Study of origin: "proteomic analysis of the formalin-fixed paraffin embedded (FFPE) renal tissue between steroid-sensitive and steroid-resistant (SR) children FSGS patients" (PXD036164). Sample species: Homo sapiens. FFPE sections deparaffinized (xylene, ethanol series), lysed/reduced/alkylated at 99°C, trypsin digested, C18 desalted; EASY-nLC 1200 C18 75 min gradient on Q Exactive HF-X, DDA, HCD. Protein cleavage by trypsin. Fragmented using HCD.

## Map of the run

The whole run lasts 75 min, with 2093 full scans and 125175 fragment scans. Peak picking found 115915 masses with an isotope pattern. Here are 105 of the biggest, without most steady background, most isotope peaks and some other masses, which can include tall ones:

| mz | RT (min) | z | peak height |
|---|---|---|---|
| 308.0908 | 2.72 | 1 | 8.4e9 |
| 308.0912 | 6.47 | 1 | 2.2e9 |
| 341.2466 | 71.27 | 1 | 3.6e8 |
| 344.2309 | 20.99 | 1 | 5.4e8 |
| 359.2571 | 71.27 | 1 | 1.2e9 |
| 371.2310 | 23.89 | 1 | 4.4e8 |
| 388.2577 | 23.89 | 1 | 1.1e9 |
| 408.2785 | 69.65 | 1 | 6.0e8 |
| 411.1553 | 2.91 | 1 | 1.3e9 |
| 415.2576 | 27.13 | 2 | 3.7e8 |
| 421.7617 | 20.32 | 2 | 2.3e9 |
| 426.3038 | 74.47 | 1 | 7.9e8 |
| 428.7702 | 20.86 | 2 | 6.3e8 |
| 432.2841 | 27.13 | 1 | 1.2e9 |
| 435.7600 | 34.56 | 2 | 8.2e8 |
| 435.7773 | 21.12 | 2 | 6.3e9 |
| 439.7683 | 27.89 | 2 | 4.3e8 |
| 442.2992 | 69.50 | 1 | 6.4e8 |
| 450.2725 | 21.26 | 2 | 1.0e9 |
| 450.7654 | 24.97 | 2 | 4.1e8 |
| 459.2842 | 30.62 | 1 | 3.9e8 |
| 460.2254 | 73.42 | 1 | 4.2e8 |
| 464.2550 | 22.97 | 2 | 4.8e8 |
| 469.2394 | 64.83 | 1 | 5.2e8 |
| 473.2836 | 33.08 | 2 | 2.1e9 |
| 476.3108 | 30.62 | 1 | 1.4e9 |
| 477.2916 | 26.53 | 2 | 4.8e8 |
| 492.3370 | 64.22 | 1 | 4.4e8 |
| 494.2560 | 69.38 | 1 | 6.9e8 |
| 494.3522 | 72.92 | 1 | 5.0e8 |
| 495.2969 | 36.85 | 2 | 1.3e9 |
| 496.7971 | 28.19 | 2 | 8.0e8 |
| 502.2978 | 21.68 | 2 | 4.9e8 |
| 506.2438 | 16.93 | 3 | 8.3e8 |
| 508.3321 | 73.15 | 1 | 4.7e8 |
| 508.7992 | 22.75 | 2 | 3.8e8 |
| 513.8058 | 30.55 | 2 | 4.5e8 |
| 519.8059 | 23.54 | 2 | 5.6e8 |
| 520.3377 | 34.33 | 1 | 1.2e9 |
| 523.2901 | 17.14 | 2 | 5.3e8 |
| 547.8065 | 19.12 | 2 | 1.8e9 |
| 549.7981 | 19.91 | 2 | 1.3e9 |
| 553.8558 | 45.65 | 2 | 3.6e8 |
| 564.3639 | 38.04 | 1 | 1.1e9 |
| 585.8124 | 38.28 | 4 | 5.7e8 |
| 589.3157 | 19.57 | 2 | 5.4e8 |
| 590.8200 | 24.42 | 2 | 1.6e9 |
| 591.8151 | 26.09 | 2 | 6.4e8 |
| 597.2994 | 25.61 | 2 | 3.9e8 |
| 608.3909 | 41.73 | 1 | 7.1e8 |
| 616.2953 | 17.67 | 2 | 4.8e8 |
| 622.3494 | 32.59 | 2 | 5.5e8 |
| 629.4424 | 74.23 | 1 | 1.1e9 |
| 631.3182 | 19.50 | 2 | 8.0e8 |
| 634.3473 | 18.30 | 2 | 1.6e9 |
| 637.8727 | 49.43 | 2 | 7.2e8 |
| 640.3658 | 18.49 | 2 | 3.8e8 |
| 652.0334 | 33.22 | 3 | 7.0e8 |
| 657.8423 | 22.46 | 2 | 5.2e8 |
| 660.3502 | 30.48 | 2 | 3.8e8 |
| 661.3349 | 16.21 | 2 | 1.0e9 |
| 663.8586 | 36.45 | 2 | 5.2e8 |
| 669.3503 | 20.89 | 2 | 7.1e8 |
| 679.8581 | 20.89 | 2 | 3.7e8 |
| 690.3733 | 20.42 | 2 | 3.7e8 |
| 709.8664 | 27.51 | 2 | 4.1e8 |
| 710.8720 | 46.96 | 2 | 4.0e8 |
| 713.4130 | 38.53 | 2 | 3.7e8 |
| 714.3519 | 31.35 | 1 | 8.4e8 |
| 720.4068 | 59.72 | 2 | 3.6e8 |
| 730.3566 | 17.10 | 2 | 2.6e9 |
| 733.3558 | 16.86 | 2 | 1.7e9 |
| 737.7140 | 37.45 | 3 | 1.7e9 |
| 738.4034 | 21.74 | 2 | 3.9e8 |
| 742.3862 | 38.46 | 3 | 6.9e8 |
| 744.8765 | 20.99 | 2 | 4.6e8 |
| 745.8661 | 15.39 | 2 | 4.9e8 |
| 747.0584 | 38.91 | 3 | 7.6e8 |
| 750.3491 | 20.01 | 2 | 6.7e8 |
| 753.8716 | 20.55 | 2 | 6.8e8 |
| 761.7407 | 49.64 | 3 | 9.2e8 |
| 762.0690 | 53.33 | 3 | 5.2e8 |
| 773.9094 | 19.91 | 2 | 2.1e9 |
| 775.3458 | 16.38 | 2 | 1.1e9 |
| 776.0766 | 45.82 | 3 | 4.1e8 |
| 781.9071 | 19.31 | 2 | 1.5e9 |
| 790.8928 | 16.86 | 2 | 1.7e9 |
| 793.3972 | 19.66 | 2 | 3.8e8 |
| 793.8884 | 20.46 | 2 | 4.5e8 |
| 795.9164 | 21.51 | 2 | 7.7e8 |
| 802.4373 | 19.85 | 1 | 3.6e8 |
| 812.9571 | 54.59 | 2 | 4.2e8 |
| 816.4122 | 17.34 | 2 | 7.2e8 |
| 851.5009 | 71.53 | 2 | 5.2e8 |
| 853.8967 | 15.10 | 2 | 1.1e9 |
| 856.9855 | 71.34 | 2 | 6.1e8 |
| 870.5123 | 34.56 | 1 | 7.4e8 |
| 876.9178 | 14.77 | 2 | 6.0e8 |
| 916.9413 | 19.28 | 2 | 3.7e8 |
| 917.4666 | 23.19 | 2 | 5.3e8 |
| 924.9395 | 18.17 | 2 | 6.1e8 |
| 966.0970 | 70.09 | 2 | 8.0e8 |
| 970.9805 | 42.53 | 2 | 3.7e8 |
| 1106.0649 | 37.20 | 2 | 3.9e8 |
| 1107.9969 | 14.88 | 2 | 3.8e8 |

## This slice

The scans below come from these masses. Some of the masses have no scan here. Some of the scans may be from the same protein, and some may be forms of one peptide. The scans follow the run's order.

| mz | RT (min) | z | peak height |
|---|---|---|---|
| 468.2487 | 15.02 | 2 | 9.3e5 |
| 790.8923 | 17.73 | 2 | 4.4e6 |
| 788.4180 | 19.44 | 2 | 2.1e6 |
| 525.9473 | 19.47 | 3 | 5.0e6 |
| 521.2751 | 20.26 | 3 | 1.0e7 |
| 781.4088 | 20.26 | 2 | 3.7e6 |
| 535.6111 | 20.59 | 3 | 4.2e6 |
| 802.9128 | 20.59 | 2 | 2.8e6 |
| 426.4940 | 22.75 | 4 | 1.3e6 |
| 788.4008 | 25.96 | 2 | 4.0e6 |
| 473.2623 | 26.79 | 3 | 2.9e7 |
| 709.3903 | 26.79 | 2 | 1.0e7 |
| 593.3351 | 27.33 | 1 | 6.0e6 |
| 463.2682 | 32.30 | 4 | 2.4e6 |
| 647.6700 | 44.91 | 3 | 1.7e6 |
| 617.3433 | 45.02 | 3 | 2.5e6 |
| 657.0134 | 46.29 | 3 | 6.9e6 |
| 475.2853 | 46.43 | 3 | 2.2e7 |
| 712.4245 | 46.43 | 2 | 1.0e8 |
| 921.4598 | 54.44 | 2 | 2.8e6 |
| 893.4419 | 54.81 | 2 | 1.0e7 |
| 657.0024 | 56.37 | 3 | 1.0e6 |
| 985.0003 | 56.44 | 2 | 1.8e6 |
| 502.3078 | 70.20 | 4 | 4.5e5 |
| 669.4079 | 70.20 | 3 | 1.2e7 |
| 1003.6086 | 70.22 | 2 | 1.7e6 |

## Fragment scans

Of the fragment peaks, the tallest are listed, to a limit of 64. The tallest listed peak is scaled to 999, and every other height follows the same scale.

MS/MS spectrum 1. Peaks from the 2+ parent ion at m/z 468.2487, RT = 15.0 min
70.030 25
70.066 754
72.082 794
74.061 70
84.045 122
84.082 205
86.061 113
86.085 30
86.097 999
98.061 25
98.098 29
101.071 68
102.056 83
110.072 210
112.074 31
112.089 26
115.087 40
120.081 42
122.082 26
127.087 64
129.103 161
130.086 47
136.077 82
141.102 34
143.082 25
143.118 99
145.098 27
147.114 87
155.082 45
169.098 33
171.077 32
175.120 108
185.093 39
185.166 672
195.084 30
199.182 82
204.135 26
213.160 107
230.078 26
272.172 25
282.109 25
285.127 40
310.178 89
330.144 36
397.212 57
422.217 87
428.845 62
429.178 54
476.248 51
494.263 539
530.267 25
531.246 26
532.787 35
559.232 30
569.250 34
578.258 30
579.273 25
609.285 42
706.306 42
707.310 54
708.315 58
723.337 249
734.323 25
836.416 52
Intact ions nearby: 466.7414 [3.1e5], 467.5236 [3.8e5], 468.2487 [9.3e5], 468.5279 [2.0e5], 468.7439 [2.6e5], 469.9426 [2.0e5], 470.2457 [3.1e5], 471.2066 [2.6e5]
ID: VINDPSYK
Match probability: 0.99
Alternatives: none found
From: UDP-glucuronosyltransferase 2B7 (UGT2B7, P16662) (or a close relative)
Fragment ions: [(70.066, "imm(P)"), (72.082, "imm(V)"), (84.082, "imm(K-NH3)"), (86.097, "imm(L/I)"), (129.103, "y1-H2O+"), (130.086, "y1-NH3+"), (136.077, "imm(Y)"), (147.114, "y1+"), (185.093, "int PS"), (185.166, "a2+"), (213.160, "b2+"), (230.078, "int ND"), (310.178, "y2+"), (397.212, "y3+"), (476.248, "y4-H2O+"), (494.263, "y4+"), (609.285, "y5+"), (706.306, "y6-NH3+"), (723.337, "y6+"), (836.416, "y7+")]

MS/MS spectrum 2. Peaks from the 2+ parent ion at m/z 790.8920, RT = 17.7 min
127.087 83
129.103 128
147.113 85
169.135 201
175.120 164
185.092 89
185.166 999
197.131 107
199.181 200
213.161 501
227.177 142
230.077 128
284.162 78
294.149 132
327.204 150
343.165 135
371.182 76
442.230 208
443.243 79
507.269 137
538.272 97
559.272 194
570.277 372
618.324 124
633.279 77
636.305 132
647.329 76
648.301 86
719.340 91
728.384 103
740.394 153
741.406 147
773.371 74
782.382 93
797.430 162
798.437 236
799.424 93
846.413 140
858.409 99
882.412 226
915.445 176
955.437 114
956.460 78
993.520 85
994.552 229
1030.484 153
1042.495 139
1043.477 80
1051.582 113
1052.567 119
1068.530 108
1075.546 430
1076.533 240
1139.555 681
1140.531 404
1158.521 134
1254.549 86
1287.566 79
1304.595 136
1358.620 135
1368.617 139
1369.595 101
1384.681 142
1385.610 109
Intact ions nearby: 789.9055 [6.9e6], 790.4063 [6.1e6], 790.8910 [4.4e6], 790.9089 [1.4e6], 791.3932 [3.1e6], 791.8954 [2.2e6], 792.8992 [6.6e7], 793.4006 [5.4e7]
Against scan 1, the neutral mass is about 645.29 Da heavier. The peaks in common include scan 1's b2+ and y1+. Shifted by that mass: scan 1's y3+ to 1042.495 (y8+ here), y4+ to 1139.555 (y9+ here), y6+ to 1368.617 (y11+ here).
ID: VINDPSYK(fo)ENVM(ox)K
Match probability: 0.90
Alternatives: none found
From: UDP-glucuronosyltransferase 2B7 (UGT2B7, P16662) (or a close relative)
Fragment ions: [(129.103, "y1-H2O+"), (147.113, "y1+"), (185.166, "a2+"), (213.161, "b2+"), (294.149, "y2+"), (327.204, "b3+"), (343.165, "int IND"), (442.230, "b4+"), (507.269, "y4+"), (570.277, "y9++"), (636.305, "y5+"), (782.382, "prec-NH3++"), (1042.495, "y8+"), (1075.546, "y9-CH4SO+"), (1139.555, "y9+"), (1368.617, "y11+")]

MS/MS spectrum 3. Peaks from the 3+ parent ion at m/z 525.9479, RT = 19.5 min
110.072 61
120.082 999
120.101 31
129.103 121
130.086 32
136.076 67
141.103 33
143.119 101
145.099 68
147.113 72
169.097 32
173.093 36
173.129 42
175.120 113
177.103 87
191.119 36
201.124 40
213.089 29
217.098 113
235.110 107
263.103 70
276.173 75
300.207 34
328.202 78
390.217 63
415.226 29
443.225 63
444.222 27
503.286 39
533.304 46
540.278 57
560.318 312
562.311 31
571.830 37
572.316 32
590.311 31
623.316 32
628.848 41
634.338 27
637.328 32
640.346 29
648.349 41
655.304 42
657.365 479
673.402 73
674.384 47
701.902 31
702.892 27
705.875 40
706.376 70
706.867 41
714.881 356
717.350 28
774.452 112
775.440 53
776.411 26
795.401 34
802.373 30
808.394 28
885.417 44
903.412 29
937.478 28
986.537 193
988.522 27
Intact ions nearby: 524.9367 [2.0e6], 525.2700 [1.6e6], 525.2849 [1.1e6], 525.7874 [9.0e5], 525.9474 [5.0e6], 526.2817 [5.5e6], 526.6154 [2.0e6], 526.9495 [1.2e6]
ID: FDGNK(me2)PDTLGLNTR
Match probability: 0.90
Alternatives: none found
From: UDP-glucuronosyltransferase 2B7 (UGT2B7, P16662) (or a close relative)
Fragment ions: [(120.082, "imm(F)"), (175.120, "y1+"), (213.089, "int PD"), (235.110, "a2+"), (263.103, "b2+"), (328.202, "y6-H2O++"), (390.217, "y3+"), (443.225, "int DGNK(me2)"), (503.286, "y4+"), (560.318, "y5+"), (571.830, "y10++"), (628.848, "y11++"), (648.349, "y12-H2O++"), (657.365, "y12++"), (673.402, "y6+"), (705.875, "y13-H2O++"), (706.376, "y13-NH3++"), (714.881, "y13++"), (774.452, "y7+"), (802.373, "b7+"), (885.417, "b8-H2O+"), (903.412, "b8+"), (986.537, "y9+")]

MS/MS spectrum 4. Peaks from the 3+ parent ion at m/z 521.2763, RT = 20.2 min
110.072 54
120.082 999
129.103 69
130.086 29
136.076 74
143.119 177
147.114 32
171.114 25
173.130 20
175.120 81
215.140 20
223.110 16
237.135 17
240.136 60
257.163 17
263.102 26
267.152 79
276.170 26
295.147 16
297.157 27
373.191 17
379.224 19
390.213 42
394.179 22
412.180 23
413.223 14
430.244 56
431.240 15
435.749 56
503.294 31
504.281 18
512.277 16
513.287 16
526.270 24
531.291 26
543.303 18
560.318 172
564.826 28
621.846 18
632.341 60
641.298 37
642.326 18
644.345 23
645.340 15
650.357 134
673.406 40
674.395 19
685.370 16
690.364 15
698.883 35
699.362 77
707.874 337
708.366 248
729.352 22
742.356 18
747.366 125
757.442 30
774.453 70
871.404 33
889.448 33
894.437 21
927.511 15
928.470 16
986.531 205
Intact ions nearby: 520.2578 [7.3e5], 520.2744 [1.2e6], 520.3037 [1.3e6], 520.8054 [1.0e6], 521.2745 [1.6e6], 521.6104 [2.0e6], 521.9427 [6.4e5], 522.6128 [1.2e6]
Relative to scan 3, this peptide measures about 14.01 Da lighter. Recurring here: that scan's b2+, y1+, y3+, y4+, y5+, y6+, y7+ and y9+. Shifted by that mass, divided by the ion's charge: that scan's y10++ to 564.826, y11++ to 621.846, y12++ to 650.357, y13++ to 707.874.
ID: FDGNK(me)PDTLGLNTR
Match probability: 0.90
Alternatives: none found
From: UDP-glucuronosyltransferase 2B7 (UGT2B7, P16662) (or a close relative)
Fragment ions: [(120.082, "imm(F)"), (143.119, "int LG-CO"), (171.114, "int LG"), (175.120, "y1+"), (215.140, "int TL"), (257.163, "int NK(me)"), (263.102, "b2+"), (276.170, "y2+"), (373.191, "y3-NH3+"), (390.213, "y3+"), (503.294, "y4+"), (560.318, "y5+"), (564.826, "y10++"), (621.846, "y11++"), (650.357, "y12++"), (673.406, "y6+"), (699.362, "y13-NH3++"), (707.874, "y13++"), (774.453, "y7+"), (871.404, "b8-H2O+"), (986.531, "y9+")]

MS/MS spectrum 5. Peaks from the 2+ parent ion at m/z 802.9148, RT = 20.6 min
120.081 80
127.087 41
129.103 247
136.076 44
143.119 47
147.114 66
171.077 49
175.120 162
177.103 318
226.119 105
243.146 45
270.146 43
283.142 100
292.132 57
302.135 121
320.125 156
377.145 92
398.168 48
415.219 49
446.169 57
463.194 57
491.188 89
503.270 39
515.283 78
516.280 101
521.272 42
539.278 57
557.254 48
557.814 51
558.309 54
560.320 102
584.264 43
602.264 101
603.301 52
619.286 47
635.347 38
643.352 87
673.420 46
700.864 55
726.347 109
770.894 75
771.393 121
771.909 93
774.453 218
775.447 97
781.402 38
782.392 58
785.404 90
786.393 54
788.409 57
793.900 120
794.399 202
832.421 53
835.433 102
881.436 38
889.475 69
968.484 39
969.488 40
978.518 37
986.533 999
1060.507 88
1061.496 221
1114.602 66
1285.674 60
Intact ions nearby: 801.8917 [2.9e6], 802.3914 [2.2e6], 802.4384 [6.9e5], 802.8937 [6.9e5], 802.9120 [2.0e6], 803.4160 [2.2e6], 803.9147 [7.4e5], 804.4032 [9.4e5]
Compared with scan 3, the neutral mass is about 28.99 Da heavier. The peaks in common include that scan's y1+, y5+, y7+ and y9+. Moved by the same mass, divided by the ion's charge: scan 3's y11++ to 643.352 (y12++ here).
ID: (cam)-FDGNKPDTLGLNTR
Match probability: 0.85
Alternatives: none found
From: UDP-glucuronosyltransferase 2B7 (UGT2B7, P16662) (or a close relative)
Fragment ions: [(120.081, "imm(F)"), (175.120, "y1+"), (177.103, "a1+"), (243.146, "int NK"), (292.132, "a2+"), (320.125, "b2+"), (377.145, "b3+"), (463.194, "a4+"), (491.188, "b4+"), (557.814, "y10++"), (560.320, "y5+"), (602.264, "b5-NH3+"), (619.286, "b5+"), (643.352, "y12++"), (700.864, "y13++"), (774.453, "y7+"), (793.900, "prec-H2O++"), (794.399, "prec-NH3++"), (889.475, "y8+"), (969.488, "y9-NH3+"), (986.533, "y9+"), (1114.602, "y10+"), (1285.674, "y12+")]

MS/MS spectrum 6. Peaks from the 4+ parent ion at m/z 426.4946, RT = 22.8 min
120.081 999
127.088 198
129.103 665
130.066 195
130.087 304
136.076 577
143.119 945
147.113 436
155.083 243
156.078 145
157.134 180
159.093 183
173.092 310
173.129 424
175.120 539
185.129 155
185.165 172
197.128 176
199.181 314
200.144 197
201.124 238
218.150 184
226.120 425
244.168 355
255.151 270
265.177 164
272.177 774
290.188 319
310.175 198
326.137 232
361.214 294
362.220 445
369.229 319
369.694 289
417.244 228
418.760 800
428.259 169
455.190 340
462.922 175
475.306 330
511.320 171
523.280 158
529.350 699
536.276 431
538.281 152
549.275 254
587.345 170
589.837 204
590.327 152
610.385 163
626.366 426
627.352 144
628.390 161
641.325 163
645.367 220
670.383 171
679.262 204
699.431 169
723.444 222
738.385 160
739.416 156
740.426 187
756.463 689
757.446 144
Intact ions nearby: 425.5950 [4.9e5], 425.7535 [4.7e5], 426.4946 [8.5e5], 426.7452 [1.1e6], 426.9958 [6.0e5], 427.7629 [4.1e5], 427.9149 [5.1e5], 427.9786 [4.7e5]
ID: WIPQNDLLGHPK(me2)TR
Match probability: 0.40
Alternatives: none found
From: UDP-glucuronosyltransferase 2B7 (UGT2B7, P16662) (or a close relative), if the peptide is right
Fragment ions: [(159.093, "imm(W)"), (175.120, "y1+"), (265.177, "y4++"), (272.177, "a2+"), (362.220, "y6++"), (369.229, "a3+"), (418.760, "y7++"), (455.190, "int PQND"), (475.306, "y8++"), (529.350, "y4+"), (589.837, "y10++"), (645.367, "y11-NH3++"), (723.444, "y6+")]

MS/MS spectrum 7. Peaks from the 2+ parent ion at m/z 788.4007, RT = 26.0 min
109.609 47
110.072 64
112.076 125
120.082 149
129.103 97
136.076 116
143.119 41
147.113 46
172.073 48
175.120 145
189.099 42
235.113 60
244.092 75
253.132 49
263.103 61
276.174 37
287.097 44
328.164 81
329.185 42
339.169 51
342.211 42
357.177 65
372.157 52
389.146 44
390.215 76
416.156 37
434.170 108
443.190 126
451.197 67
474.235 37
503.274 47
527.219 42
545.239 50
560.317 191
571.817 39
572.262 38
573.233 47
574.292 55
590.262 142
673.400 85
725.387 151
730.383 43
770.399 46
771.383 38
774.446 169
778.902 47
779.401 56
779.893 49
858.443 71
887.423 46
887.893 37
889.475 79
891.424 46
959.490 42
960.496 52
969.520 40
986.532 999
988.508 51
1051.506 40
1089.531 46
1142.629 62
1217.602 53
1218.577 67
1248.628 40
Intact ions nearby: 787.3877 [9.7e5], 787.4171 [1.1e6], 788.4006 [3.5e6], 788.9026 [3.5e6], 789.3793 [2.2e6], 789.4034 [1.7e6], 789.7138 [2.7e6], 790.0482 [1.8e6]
Against scan 5, this peptide measures about 29.03 Da lighter. Recurring here: that scan's y1+, y5+, y7+, y8+ and y9+. Moved by the same mass: that scan's b5+ to 590.262.
ID: FDGNK(fo)PDTLGLNTR
Match probability: 0.90
Alternatives: none found
From: UDP-glucuronosyltransferase 2B7 (UGT2B7, P16662) (or a close relative)
Fragment ions: [(120.082, "imm(F)"), (172.073, "int GN"), (175.120, "y1+"), (235.113, "a2+"), (263.103, "b2+"), (276.174, "y2+"), (328.164, "int GNK(fo)"), (329.185, "int LNT"), (390.215, "y3+"), (416.156, "b4-H2O+"), (434.170, "b4+"), (443.190, "b8-H2O++"), (560.317, "y5+"), (571.817, "y10++"), (573.233, "b5-NH3+"), (590.262, "b5+"), (673.400, "y6+"), (774.446, "y7+"), (779.401, "prec-H2O++"), (779.893, "prec-NH3++"), (889.475, "y8+"), (969.520, "y9-NH3+"), (986.532, "y9+"), (1142.629, "y10+")]

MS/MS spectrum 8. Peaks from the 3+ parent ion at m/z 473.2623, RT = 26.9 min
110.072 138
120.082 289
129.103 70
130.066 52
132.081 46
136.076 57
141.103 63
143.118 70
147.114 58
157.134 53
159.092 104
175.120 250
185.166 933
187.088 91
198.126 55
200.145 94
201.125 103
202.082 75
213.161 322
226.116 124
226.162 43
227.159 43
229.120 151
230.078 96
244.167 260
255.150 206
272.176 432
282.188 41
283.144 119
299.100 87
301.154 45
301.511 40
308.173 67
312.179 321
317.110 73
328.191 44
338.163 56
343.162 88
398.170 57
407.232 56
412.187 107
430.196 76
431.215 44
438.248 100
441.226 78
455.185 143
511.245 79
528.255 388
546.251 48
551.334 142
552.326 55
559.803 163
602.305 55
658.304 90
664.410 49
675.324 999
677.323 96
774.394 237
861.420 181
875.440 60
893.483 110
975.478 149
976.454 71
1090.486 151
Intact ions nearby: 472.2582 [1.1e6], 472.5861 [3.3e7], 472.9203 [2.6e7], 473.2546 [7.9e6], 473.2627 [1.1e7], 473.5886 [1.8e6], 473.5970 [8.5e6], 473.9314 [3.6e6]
ID: WIPQNDLLGHPK
Match probability: 0.90
Alternatives: WLPQNDLLGHPK (confidence 0.10)
The sequence fits with Ile and with Leu.
From: UDP-glucuronosyltransferase 2B7 (UGT2B7, P16662) (or a close relative)
Fragment ions under the best match: [(110.072, "imm(H)"), (129.103, "y1-H2O+"), (147.114, "y1+"), (159.092, "imm(W)"), (244.167, "y2+"), (272.176, "a2+"), (438.248, "y4+"), (551.334, "y5+"), (559.803, "y10++"), (664.410, "y6+"), (893.483, "y8+")]
Probable co-eluting peptide: IVLDNSVFSEHR/3 at m/z 472.59, with y1+ 175.120, b2+ 213.161, y2+ 312.179, y3+ 441.226, y4+ 528.255, y5+ 675.324, y6+ 774.394, y7+ 861.420

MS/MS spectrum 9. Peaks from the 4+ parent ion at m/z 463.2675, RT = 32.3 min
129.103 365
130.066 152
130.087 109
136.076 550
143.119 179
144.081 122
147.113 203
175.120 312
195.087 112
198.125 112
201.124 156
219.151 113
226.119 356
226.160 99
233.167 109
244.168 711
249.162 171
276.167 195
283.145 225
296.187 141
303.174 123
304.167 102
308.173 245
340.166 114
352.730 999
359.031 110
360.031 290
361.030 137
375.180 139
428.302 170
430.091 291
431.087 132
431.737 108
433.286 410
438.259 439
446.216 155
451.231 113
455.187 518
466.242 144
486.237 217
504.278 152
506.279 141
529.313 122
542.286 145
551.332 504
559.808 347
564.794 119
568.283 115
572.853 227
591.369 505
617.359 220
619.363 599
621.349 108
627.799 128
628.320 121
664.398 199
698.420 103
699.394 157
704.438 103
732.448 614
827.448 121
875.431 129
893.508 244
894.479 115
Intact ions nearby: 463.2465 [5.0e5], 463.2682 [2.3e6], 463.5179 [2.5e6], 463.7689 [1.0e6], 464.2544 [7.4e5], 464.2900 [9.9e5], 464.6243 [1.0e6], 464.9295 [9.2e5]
ID: LYK(me2)WIPQNDLLGHPK
Match probability: 0.35
Alternatives: none found
From: UDP-glucuronosyltransferase 2B7 (UGT2B7, P16662) (or a close relative), if the peptide is right
Fragment ions: [(129.103, "y1-H2O+"), (130.087, "y1-NH3+"), (136.076, "imm(Y)"), (147.113, "y1+"), (244.168, "y2+"), (249.162, "a2+"), (276.167, "y5++"), (308.173, "int LGH"), (433.286, "b3+"), (506.279, "int YK(me2)W"), (551.332, "y5+"), (559.808, "y10++"), (591.369, "a4+"), (619.363, "b4+"), (732.448, "b5+")]

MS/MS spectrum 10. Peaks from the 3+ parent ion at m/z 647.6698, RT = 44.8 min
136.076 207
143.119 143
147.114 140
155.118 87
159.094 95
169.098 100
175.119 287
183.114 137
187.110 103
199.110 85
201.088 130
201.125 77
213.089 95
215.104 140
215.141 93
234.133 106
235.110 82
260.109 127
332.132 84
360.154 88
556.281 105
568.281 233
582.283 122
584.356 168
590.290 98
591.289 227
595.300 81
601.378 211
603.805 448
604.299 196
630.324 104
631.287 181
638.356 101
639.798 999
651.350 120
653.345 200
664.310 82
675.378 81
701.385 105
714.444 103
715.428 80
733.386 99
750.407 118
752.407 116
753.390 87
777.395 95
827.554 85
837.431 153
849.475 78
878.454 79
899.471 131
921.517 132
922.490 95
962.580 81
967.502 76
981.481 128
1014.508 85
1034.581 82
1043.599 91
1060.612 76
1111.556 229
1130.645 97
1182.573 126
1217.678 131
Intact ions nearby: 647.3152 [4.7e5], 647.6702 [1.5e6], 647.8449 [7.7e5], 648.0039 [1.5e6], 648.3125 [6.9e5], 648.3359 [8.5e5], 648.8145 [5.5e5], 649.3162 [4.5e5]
ID: VDFNTM(ox)SSTDLLNALKR
Match probability: 0.90
Alternatives: none found
From: UDP-glucuronosyltransferase 2B7 (UGT2B7, P16662)
Fragment ions: [(175.119, "y1+"), (187.110, "a2+"), (215.104, "b2+"), (584.356, "y5-NH3+"), (601.378, "y5+"), (701.385, "y13-CH4SO++"), (733.386, "y13++"), (827.554, "y7+"), (1130.645, "y10+"), (1217.678, "y11+")]

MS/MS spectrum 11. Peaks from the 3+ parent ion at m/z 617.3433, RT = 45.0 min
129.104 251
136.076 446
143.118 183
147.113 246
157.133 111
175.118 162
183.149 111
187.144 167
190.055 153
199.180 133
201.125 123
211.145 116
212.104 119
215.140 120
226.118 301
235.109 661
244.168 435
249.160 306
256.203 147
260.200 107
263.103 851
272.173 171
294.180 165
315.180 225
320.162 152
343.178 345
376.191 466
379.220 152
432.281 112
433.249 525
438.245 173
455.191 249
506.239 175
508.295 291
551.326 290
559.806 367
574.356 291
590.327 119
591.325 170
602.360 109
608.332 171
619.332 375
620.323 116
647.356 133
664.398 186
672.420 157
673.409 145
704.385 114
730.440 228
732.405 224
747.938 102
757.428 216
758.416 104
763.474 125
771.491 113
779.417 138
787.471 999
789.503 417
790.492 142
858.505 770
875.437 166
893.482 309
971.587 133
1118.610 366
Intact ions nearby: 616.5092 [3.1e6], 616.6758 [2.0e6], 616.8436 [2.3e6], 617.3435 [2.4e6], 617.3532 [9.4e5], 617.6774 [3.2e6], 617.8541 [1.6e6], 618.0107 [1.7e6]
Against scan 8, this peptide measures about 432.24 Da heavier. Recurring here: that scan's y1+, y2+, y4+, y5+, y8+ and y10++.
ID: (fo)-LYKWIPQNDLLGHPK
Match probability: 0.50
Alternatives: LYK(fo)WIPQNDLLGHPK (confidence 0.35)
The fragments leave the site open.
From: UDP-glucuronosyltransferase 2B7 (UGT2B7, P16662) (or a close relative)
Fragment ions under the best match: [(129.104, "y1-H2O+"), (136.076, "imm(Y)"), (147.113, "y1+"), (244.168, "y2+"), (433.249, "b3+"), (438.245, "y4+"), (455.191, "int PQND"), (551.326, "y5+"), (559.806, "y10++"), (619.332, "b4+"), (732.405, "b5+"), (893.482, "y8+"), (1118.610, "y10+")]

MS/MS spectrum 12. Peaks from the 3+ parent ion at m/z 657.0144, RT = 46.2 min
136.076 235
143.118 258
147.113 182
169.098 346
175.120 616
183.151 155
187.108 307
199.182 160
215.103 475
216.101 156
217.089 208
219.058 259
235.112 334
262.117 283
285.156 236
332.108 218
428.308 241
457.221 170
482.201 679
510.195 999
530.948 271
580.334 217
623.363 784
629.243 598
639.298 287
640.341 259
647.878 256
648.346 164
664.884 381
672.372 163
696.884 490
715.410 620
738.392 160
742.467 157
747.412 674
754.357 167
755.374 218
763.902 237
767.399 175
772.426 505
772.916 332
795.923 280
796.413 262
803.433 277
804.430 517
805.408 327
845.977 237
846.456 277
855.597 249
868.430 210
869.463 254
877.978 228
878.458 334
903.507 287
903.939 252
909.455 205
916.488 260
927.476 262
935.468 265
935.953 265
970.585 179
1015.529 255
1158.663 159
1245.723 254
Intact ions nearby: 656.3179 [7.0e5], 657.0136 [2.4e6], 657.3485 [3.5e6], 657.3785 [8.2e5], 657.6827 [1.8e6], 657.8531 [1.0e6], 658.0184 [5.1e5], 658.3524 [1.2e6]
Against scan 10, the neutral mass is about 28.03 Da heavier. Recurring here: scan 10's b2+ and y1+. Moved by the same mass, divided by the ion's charge: scan 10's y11+ to 1245.723, y13++ to 747.412.
ID: VDFNTM(ox)SSTDLLNALK(me2)R
Match probability: 0.75
Alternatives: none found
From: UDP-glucuronosyltransferase 2B7 (UGT2B7, P16662), if the peptide is right
Fragment ions: [(175.120, "y1+"), (187.108, "a2+"), (215.103, "b2+"), (623.363, "y11++"), (664.884, "y12-CH4SO++"), (696.884, "y12++"), (715.410, "y13-CH4SO++"), (738.392, "y13-H2O++"), (747.412, "y13++"), (772.426, "y14-CH4SO++"), (795.923, "y14-NH3++"), (804.430, "y14++"), (869.463, "y15-NH3++"), (935.468, "y16++"), (1245.723, "y11+")]

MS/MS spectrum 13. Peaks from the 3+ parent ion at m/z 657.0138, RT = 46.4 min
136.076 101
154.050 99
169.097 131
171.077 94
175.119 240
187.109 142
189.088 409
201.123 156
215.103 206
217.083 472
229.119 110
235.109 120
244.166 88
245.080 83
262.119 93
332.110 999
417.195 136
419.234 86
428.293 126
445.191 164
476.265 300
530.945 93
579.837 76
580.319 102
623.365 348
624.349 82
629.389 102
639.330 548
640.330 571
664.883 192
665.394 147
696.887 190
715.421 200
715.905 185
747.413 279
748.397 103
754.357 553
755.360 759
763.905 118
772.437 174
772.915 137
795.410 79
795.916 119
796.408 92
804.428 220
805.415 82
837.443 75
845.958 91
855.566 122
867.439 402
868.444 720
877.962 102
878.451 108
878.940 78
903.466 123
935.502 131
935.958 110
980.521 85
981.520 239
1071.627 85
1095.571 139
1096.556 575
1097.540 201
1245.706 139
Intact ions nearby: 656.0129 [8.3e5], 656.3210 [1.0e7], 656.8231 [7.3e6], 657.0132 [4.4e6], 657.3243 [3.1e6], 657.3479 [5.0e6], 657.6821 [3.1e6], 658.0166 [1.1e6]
Compared with scan 10, the neutral mass is about 28.03 Da heavier. Recurring here: that scan's b2+ and y1+. Moved by the same mass, divided by the ion's charge: scan 10's y7+ to 855.566, y11+ to 1245.706, y13++ to 747.413.
ID: VDFNTM(ox)SSTDLLNALK(me2)R
Match probability: 0.80
Alternatives: none found
From: UDP-glucuronosyltransferase 2B7 (UGT2B7, P16662), if the peptide is right
Fragment ions: [(175.119, "y1+"), (187.109, "a2+"), (215.103, "b2+"), (428.293, "y7++"), (579.837, "y10++"), (623.365, "y11++"), (664.883, "y12-CH4SO++"), (696.887, "y12++"), (747.413, "y13++"), (795.410, "y14-H2O++"), (795.916, "y14-NH3++"), (804.428, "y14++"), (845.958, "y15-CH4SO++"), (855.566, "y7+"), (877.962, "y15++"), (1245.706, "y11+")]

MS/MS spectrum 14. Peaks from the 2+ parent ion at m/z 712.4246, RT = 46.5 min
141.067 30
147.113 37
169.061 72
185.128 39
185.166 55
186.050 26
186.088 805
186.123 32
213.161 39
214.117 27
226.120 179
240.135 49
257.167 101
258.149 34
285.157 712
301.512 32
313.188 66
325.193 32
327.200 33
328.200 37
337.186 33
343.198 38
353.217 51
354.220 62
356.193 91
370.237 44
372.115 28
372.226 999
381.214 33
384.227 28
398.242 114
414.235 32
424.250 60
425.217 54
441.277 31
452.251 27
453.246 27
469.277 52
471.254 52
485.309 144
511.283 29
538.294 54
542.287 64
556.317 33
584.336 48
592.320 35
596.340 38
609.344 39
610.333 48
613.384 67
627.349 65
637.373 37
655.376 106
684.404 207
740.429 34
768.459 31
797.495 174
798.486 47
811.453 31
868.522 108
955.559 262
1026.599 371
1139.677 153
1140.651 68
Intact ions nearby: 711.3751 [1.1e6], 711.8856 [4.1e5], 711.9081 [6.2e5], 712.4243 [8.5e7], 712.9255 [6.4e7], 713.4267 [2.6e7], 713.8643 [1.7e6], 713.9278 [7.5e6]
ID: ANVIASALAQIPQK
Match probability: 0.99
Alternatives: none found
From: UDP-glucuronosyltransferase 2B7 (UGT2B7, P16662)
Fragment ions: [(147.113, "y1+"), (169.061, "b2-NH3+"), (185.128, "int IA"), (185.166, "int VI-CO"), (186.088, "b2+"), (213.161, "int VI"), (226.120, "int PQ"), (258.149, "y2-NH3+"), (285.157, "b3+"), (313.188, "int LAQ"), (343.198, "int IASA"), (372.226, "y3+"), (381.214, "b4-NH3+"), (384.227, "int ALAQ"), (398.242, "b4+"), (452.251, "b5-NH3+"), (469.277, "b5+"), (485.309, "y4+"), (538.294, "b6-H2O+"), (556.317, "b6+"), (596.340, "y5-NH3+"), (609.344, "b7-H2O+"), (627.349, "b7+"), (684.404, "y6+"), (740.429, "b8+"), (797.495, "y7+"), (868.522, "y8+"), (955.559, "y9+"), (1026.599, "y10+"), (1139.677, "y11+")]

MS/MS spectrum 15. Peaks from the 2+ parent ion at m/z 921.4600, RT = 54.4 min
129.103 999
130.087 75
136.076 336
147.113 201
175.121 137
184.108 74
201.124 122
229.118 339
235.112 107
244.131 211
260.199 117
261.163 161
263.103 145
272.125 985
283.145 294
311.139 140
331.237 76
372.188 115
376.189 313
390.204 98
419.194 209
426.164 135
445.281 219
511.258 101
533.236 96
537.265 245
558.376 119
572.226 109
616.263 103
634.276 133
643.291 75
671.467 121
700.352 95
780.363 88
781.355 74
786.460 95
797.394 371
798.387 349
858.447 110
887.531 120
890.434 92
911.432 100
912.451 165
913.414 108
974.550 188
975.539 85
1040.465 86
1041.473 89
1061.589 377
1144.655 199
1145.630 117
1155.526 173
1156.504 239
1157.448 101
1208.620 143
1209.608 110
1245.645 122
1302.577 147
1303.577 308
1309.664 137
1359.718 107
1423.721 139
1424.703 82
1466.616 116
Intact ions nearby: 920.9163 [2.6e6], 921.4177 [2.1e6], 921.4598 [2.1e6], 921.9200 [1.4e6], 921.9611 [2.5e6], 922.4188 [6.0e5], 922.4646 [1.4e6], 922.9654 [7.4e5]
ID: (cam)-VDFNTM(ox)SSTDLLNALK
Match probability: 0.70
Alternatives: none found
From: UDP-glucuronosyltransferase 2B7 (UGT2B7, P16662) (or a close relative), if the peptide is right
Fragment ions: [(129.103, "a1+"), (130.087, "y1-NH3+"), (147.113, "y1+"), (201.124, "int DL-CO"), (229.118, "int DL"), (244.131, "a2+"), (260.199, "y2+"), (263.103, "int DF"), (272.125, "b2+"), (331.237, "y3+"), (419.194, "b3+"), (445.281, "y4+"), (533.236, "b4+"), (616.263, "b5-H2O+"), (634.276, "b5+"), (786.460, "y7+"), (887.531, "y8+"), (912.451, "prec-H2O++"), (974.550, "y9+"), (1061.589, "y10+"), (1208.620, "y11+"), (1309.664, "y12+"), (1359.718, "y13-CH4SO+"), (1423.721, "y13+")]

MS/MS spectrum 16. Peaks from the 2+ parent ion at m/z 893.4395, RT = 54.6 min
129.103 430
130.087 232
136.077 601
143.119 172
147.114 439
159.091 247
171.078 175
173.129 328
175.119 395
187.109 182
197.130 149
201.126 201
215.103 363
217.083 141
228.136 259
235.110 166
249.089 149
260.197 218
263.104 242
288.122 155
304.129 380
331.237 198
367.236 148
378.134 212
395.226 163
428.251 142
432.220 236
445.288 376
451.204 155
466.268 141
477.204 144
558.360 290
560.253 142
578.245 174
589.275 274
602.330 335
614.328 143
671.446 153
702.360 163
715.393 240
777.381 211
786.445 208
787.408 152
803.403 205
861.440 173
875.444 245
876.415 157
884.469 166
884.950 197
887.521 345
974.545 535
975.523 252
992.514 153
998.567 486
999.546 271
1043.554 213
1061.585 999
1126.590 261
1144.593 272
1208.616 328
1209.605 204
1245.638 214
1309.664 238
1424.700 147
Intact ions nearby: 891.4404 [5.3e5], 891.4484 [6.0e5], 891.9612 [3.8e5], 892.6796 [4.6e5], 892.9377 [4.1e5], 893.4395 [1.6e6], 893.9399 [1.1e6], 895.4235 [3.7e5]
ID: VDFN(deam)TM(ox)SSTDLLNALK
Match probability: 0.99
Alternatives: none found
From: UDP-glucuronosyltransferase 2B7 (UGT2B7, P16662) (or a close relative)
Fragment ions: [(129.103, "y1-H2O+"), (130.087, "y1-NH3+"), (147.114, "y1+"), (187.109, "a2+"), (215.103, "b2+"), (260.197, "y2+"), (331.237, "y3+"), (428.251, "y4-NH3+"), (477.204, "b4+"), (558.360, "y5+"), (578.245, "b5+"), (671.446, "y6+"), (777.381, "y14-H2O++"), (861.440, "prec-CH4SO++"), (887.521, "y8+"), (974.545, "y9+"), (1043.554, "y10-H2O+"), (1061.585, "y10+"), (1208.616, "y11+"), (1309.664, "y12+"), (1424.700, "y13+")]

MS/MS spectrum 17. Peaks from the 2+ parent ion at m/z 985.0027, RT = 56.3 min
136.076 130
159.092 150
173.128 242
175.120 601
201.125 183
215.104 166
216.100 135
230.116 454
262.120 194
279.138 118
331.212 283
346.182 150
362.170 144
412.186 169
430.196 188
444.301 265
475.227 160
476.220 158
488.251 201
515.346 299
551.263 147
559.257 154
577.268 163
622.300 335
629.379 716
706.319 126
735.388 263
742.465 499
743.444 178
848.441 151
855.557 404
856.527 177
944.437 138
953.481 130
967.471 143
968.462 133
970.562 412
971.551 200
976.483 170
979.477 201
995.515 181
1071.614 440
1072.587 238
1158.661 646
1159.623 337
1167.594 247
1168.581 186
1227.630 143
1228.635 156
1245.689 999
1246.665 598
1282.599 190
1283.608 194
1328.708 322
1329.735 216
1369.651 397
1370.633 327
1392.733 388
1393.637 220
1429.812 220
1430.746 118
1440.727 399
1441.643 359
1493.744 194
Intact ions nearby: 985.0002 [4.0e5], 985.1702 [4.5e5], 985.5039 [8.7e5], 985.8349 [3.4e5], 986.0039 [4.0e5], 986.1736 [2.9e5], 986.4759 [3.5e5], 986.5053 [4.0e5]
Against scan 10, this peptide measures about 28.00 Da heavier. Shared peaks include scan 10's b2+ and y1+. Shifted by that mass: that scan's y5+ to 629.379, y7+ to 855.557, y10+ to 1158.661, y11+ to 1245.689.
ID: VDFNTM(ox)SSTDLLNALK(fo)R
Match probability: 0.90
Alternatives: none found
From: UDP-glucuronosyltransferase 2B7 (UGT2B7, P16662)
Fragment ions: [(175.120, "y1+"), (215.104, "b2+"), (216.100, "int NT"), (262.120, "int FN"), (331.212, "y2+"), (362.170, "b3+"), (444.301, "y3+"), (476.220, "b4+"), (559.257, "b5-H2O+"), (577.268, "b5+"), (629.379, "y5+"), (742.465, "y6+"), (855.557, "y7+"), (970.562, "y8+"), (976.483, "prec-NH3++"), (1071.614, "y9+"), (1158.661, "y10+"), (1245.689, "y11+"), (1392.733, "y12+"), (1493.744, "y13+")]

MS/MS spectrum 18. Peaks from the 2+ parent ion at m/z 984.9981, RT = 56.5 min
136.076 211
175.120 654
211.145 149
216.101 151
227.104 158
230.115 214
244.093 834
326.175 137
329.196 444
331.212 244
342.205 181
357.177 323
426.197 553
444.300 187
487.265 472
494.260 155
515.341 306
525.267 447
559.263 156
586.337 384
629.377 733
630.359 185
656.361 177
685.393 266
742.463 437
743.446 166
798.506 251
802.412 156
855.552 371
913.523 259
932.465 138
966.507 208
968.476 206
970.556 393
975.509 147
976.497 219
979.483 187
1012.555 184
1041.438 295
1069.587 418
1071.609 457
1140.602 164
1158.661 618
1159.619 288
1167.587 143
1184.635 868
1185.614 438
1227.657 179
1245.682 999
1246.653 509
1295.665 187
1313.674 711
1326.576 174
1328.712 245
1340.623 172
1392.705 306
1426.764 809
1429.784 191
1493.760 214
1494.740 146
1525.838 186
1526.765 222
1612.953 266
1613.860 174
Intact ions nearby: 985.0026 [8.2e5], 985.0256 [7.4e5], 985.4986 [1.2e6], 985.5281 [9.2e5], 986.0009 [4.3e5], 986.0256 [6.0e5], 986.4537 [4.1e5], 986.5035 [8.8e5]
The same precursor as scan 17 and at about the same time. Shared peaks include scan 17's y6+, y7+, y8+, y9+, y10+, y11+, y12+ and y13+.
ID: VDFNTM(ox)SSTDLLNALK(fo)R
Match probability: 0.90
Alternatives: none found
From: UDP-glucuronosyltransferase 2B7 (UGT2B7, P16662)
Fragment ions: [(175.120, "y1+"), (331.212, "y2+"), (342.205, "int DLL"), (444.300, "y3+"), (515.341, "y4+"), (559.263, "b5-H2O+"), (629.377, "y5+"), (742.463, "y6+"), (855.552, "y7+"), (970.556, "y8+"), (976.497, "prec-NH3++"), (1071.609, "y9+"), (1158.661, "y10+"), (1227.657, "y11-H2O+"), (1245.682, "y11+"), (1340.623, "b12+"), (1392.705, "y12+"), (1493.760, "y13+")]

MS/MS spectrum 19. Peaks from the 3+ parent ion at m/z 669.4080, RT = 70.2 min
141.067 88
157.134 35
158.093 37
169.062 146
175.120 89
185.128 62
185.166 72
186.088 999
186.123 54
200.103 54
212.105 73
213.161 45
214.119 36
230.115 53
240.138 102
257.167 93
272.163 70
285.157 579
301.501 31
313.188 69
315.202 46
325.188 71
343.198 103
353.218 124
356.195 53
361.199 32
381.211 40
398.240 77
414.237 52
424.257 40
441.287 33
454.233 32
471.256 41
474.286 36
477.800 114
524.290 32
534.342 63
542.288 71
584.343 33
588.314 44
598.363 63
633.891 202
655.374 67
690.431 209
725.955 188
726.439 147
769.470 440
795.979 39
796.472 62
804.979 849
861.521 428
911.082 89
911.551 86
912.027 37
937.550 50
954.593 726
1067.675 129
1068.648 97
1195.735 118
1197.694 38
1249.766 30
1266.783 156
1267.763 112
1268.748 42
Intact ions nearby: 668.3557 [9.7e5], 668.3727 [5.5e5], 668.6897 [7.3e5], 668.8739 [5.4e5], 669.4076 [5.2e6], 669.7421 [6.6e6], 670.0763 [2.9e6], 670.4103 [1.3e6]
Relative to scan 14, the neutral mass is about 582.37 Da heavier. The peaks in common include that scan's b2+, b3+ and b4+. Shifted by that mass: scan 14's y3+ to 954.593 (y7+ here), y4+ to 1067.675 (y8+ here), y6+ to 1266.783 (y10+ here).
ID: ANVIASALAQIPQK(me2)VLWR
Match probability: 0.85
Alternatives: none found
From: UDP-glucuronosyltransferase 2B7 (UGT2B7, P16662)
Fragment ions: [(157.134, "int IA-CO"), (158.093, "a2+"), (169.062, "b2-NH3+"), (175.120, "y1+"), (185.128, "int IA"), (185.166, "int VI-CO"), (186.088, "b2+"), (186.123, "int NV-CO"), (200.103, "int AQ"), (212.105, "int ASA-H2O"), (213.161, "int VI"), (214.119, "int NV"), (230.115, "int ASA"), (272.163, "int IAS"), (285.157, "b3+"), (313.188, "int LAQ"), (343.198, "int IASA"), (361.199, "y2+"), (381.211, "b4-NH3+"), (398.240, "b4+"), (474.286, "y3+"), (477.800, "y7++"), (534.342, "y8++"), (633.891, "y10++"), (690.431, "y11++"), (725.955, "y12++"), (769.470, "y13++"), (795.979, "y14-H2O++"), (796.472, "y14-NH3++"), (804.979, "y14++"), (861.521, "y15++"), (954.593, "y7+"), (1067.675, "y8+"), (1195.735, "y9+"), (1266.783, "y10+")]

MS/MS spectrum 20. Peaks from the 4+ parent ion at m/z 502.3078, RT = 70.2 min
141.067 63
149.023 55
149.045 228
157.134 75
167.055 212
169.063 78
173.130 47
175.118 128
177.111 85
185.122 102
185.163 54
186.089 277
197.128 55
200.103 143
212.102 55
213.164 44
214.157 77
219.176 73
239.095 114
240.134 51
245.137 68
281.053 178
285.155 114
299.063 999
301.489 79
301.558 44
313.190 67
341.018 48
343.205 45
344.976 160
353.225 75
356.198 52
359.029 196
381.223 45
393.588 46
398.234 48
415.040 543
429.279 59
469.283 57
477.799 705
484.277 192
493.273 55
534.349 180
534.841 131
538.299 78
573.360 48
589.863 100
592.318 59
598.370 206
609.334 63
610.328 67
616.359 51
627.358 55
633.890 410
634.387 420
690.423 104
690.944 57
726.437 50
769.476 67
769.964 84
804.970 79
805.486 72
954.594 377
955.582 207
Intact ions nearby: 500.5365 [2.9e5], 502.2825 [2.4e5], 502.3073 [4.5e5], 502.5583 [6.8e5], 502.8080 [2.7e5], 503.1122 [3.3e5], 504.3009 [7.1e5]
Same neutral mass as scan 19, in a different charge state and at about the same time. Shared peaks include that scan's y1+, y7+, y7++, y8++, y10++, y11++, y13++ and y14++.
ID: ANVIASALAQIPQK(me2)VLWR
Match probability: 0.85
Alternatives: none found
From: UDP-glucuronosyltransferase 2B7 (UGT2B7, P16662)
Fragment ions: [(169.063, "b2-NH3+"), (175.118, "y1+"), (186.089, "b2+"), (285.155, "b3+"), (313.190, "int LAQ"), (398.234, "b4+"), (429.279, "y6++"), (469.283, "b5+"), (477.799, "y7++"), (534.349, "y8++"), (538.299, "b6-H2O+"), (573.360, "y4+"), (589.863, "y9-NH3++"), (598.370, "y9++"), (609.334, "b7-H2O+"), (610.328, "b7-NH3+"), (627.358, "b7+"), (633.890, "y10++"), (634.387, "y10++ iso1"), (690.423, "y11++"), (769.476, "y13++"), (804.970, "y14++"), (954.594, "y7+")]

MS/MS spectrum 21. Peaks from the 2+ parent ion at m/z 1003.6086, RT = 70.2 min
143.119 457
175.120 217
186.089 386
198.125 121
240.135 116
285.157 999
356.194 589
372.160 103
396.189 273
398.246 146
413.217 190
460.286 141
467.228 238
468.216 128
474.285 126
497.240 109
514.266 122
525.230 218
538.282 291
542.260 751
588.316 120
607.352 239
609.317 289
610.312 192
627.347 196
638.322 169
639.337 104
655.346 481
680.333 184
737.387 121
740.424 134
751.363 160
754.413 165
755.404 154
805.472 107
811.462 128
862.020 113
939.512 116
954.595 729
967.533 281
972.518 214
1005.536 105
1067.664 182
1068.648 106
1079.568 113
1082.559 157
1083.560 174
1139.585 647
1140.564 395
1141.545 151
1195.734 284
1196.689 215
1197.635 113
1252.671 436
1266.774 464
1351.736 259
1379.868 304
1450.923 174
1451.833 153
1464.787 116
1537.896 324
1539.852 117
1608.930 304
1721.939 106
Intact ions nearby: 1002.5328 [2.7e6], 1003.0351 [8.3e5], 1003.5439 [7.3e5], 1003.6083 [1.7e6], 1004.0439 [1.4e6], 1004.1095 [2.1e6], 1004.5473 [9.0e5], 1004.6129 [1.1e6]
The same neutral mass as scan 19, in a different charge state and at about the same time. Recurring here: scan 19's b3+, b4+, y1+, y3+, y7+, y8+, y9+ and y10+.
ID: ANVIASALAQIPQK(me2)VLWR
Match probability: 0.85
Alternatives: none found
From: UDP-glucuronosyltransferase 2B7 (UGT2B7, P16662)
Fragment ions: [(175.120, "y1+"), (186.089, "b2+"), (285.157, "b3+"), (398.246, "b4+"), (474.285, "y3+"), (610.312, "b7-NH3+"), (627.347, "b7+"), (740.424, "b8+"), (811.462, "b9+"), (939.512, "b10+"), (954.595, "y7+"), (1067.664, "y8+"), (1195.734, "y9+"), (1266.774, "y10+"), (1379.868, "y11+"), (1537.896, "y13+"), (1608.930, "y14+")]

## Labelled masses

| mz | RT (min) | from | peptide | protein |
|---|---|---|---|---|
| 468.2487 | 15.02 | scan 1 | VINDPSYK | UGT2B7 (or a close relative) |
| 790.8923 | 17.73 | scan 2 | VINDPSYK(fo)ENVM(ox)K | UGT2B7 (or a close relative) |
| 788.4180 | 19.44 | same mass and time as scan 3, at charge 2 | FDGNK(me2)PDTLGLNTR | UGT2B7 (or a close relative) |
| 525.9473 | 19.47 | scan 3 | FDGNK(me2)PDTLGLNTR | UGT2B7 (or a close relative) |
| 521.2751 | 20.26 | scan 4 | FDGNK(me)PDTLGLNTR | UGT2B7 (or a close relative) |
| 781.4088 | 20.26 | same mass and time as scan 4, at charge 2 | FDGNK(me)PDTLGLNTR | UGT2B7 (or a close relative) |
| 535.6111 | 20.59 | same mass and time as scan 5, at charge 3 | (cam)-FDGNKPDTLGLNTR | UGT2B7 (or a close relative) |
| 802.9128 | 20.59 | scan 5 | (cam)-FDGNKPDTLGLNTR | UGT2B7 (or a close relative) |
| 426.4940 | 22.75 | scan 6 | WIPQNDLLGHPK(me2)TR (only a guess) | UGT2B7 (or a close relative), if the peptide is right |
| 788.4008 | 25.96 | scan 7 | FDGNK(fo)PDTLGLNTR | UGT2B7 (or a close relative) |
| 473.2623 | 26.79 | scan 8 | WIPQNDLLGHPK | UGT2B7 (or a close relative) |
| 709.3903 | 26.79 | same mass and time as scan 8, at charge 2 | WIPQNDLLGHPK | UGT2B7 (or a close relative) |
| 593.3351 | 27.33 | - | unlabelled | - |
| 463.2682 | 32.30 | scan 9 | LYK(me2)WIPQNDLLGHPK (only a guess) | UGT2B7 (or a close relative), if the peptide is right |
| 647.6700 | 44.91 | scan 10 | VDFNTM(ox)SSTDLLNALKR | UGT2B7 |
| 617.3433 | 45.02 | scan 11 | (fo)-LYKWIPQNDLLGHPK (site uncertain) | UGT2B7 (or a close relative) |
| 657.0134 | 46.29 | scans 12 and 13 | VDFNTM(ox)SSTDLLNALK(me2)R (uncertain) | UGT2B7, if the peptide is right |
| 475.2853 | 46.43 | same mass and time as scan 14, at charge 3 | ANVIASALAQIPQK | UGT2B7 |
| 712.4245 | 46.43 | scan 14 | ANVIASALAQIPQK | UGT2B7 |
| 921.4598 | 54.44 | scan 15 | (cam)-VDFNTM(ox)SSTDLLNALK (uncertain) | UGT2B7 (or a close relative), if the peptide is right |
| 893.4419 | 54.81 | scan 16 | VDFN(deam)TM(ox)SSTDLLNALK | UGT2B7 (or a close relative) |
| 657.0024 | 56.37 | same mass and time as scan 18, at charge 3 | VDFNTM(ox)SSTDLLNALK(fo)R | UGT2B7 |
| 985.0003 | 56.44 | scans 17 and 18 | VDFNTM(ox)SSTDLLNALK(fo)R | UGT2B7 |
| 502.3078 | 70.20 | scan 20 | ANVIASALAQIPQK(me2)VLWR | UGT2B7 |
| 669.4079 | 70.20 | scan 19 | ANVIASALAQIPQK(me2)VLWR | UGT2B7 |
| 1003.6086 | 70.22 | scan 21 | ANVIASALAQIPQK(me2)VLWR | UGT2B7 |

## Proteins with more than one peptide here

- Scans 1, 2, 3, 4, 5, 7, 8, 10, 11, 14, 16, 17, 18, 19, 20 and 21: 9 peptides of UDP-glucuronosyltransferase 2B7 (UGT2B7, P16662). These scans cover residues 321-367 and 415-444 of its 529 residues. 6 of the peptides could also come from a close relative. Scans 6, 9, 12, 13 and 15 may belong here too.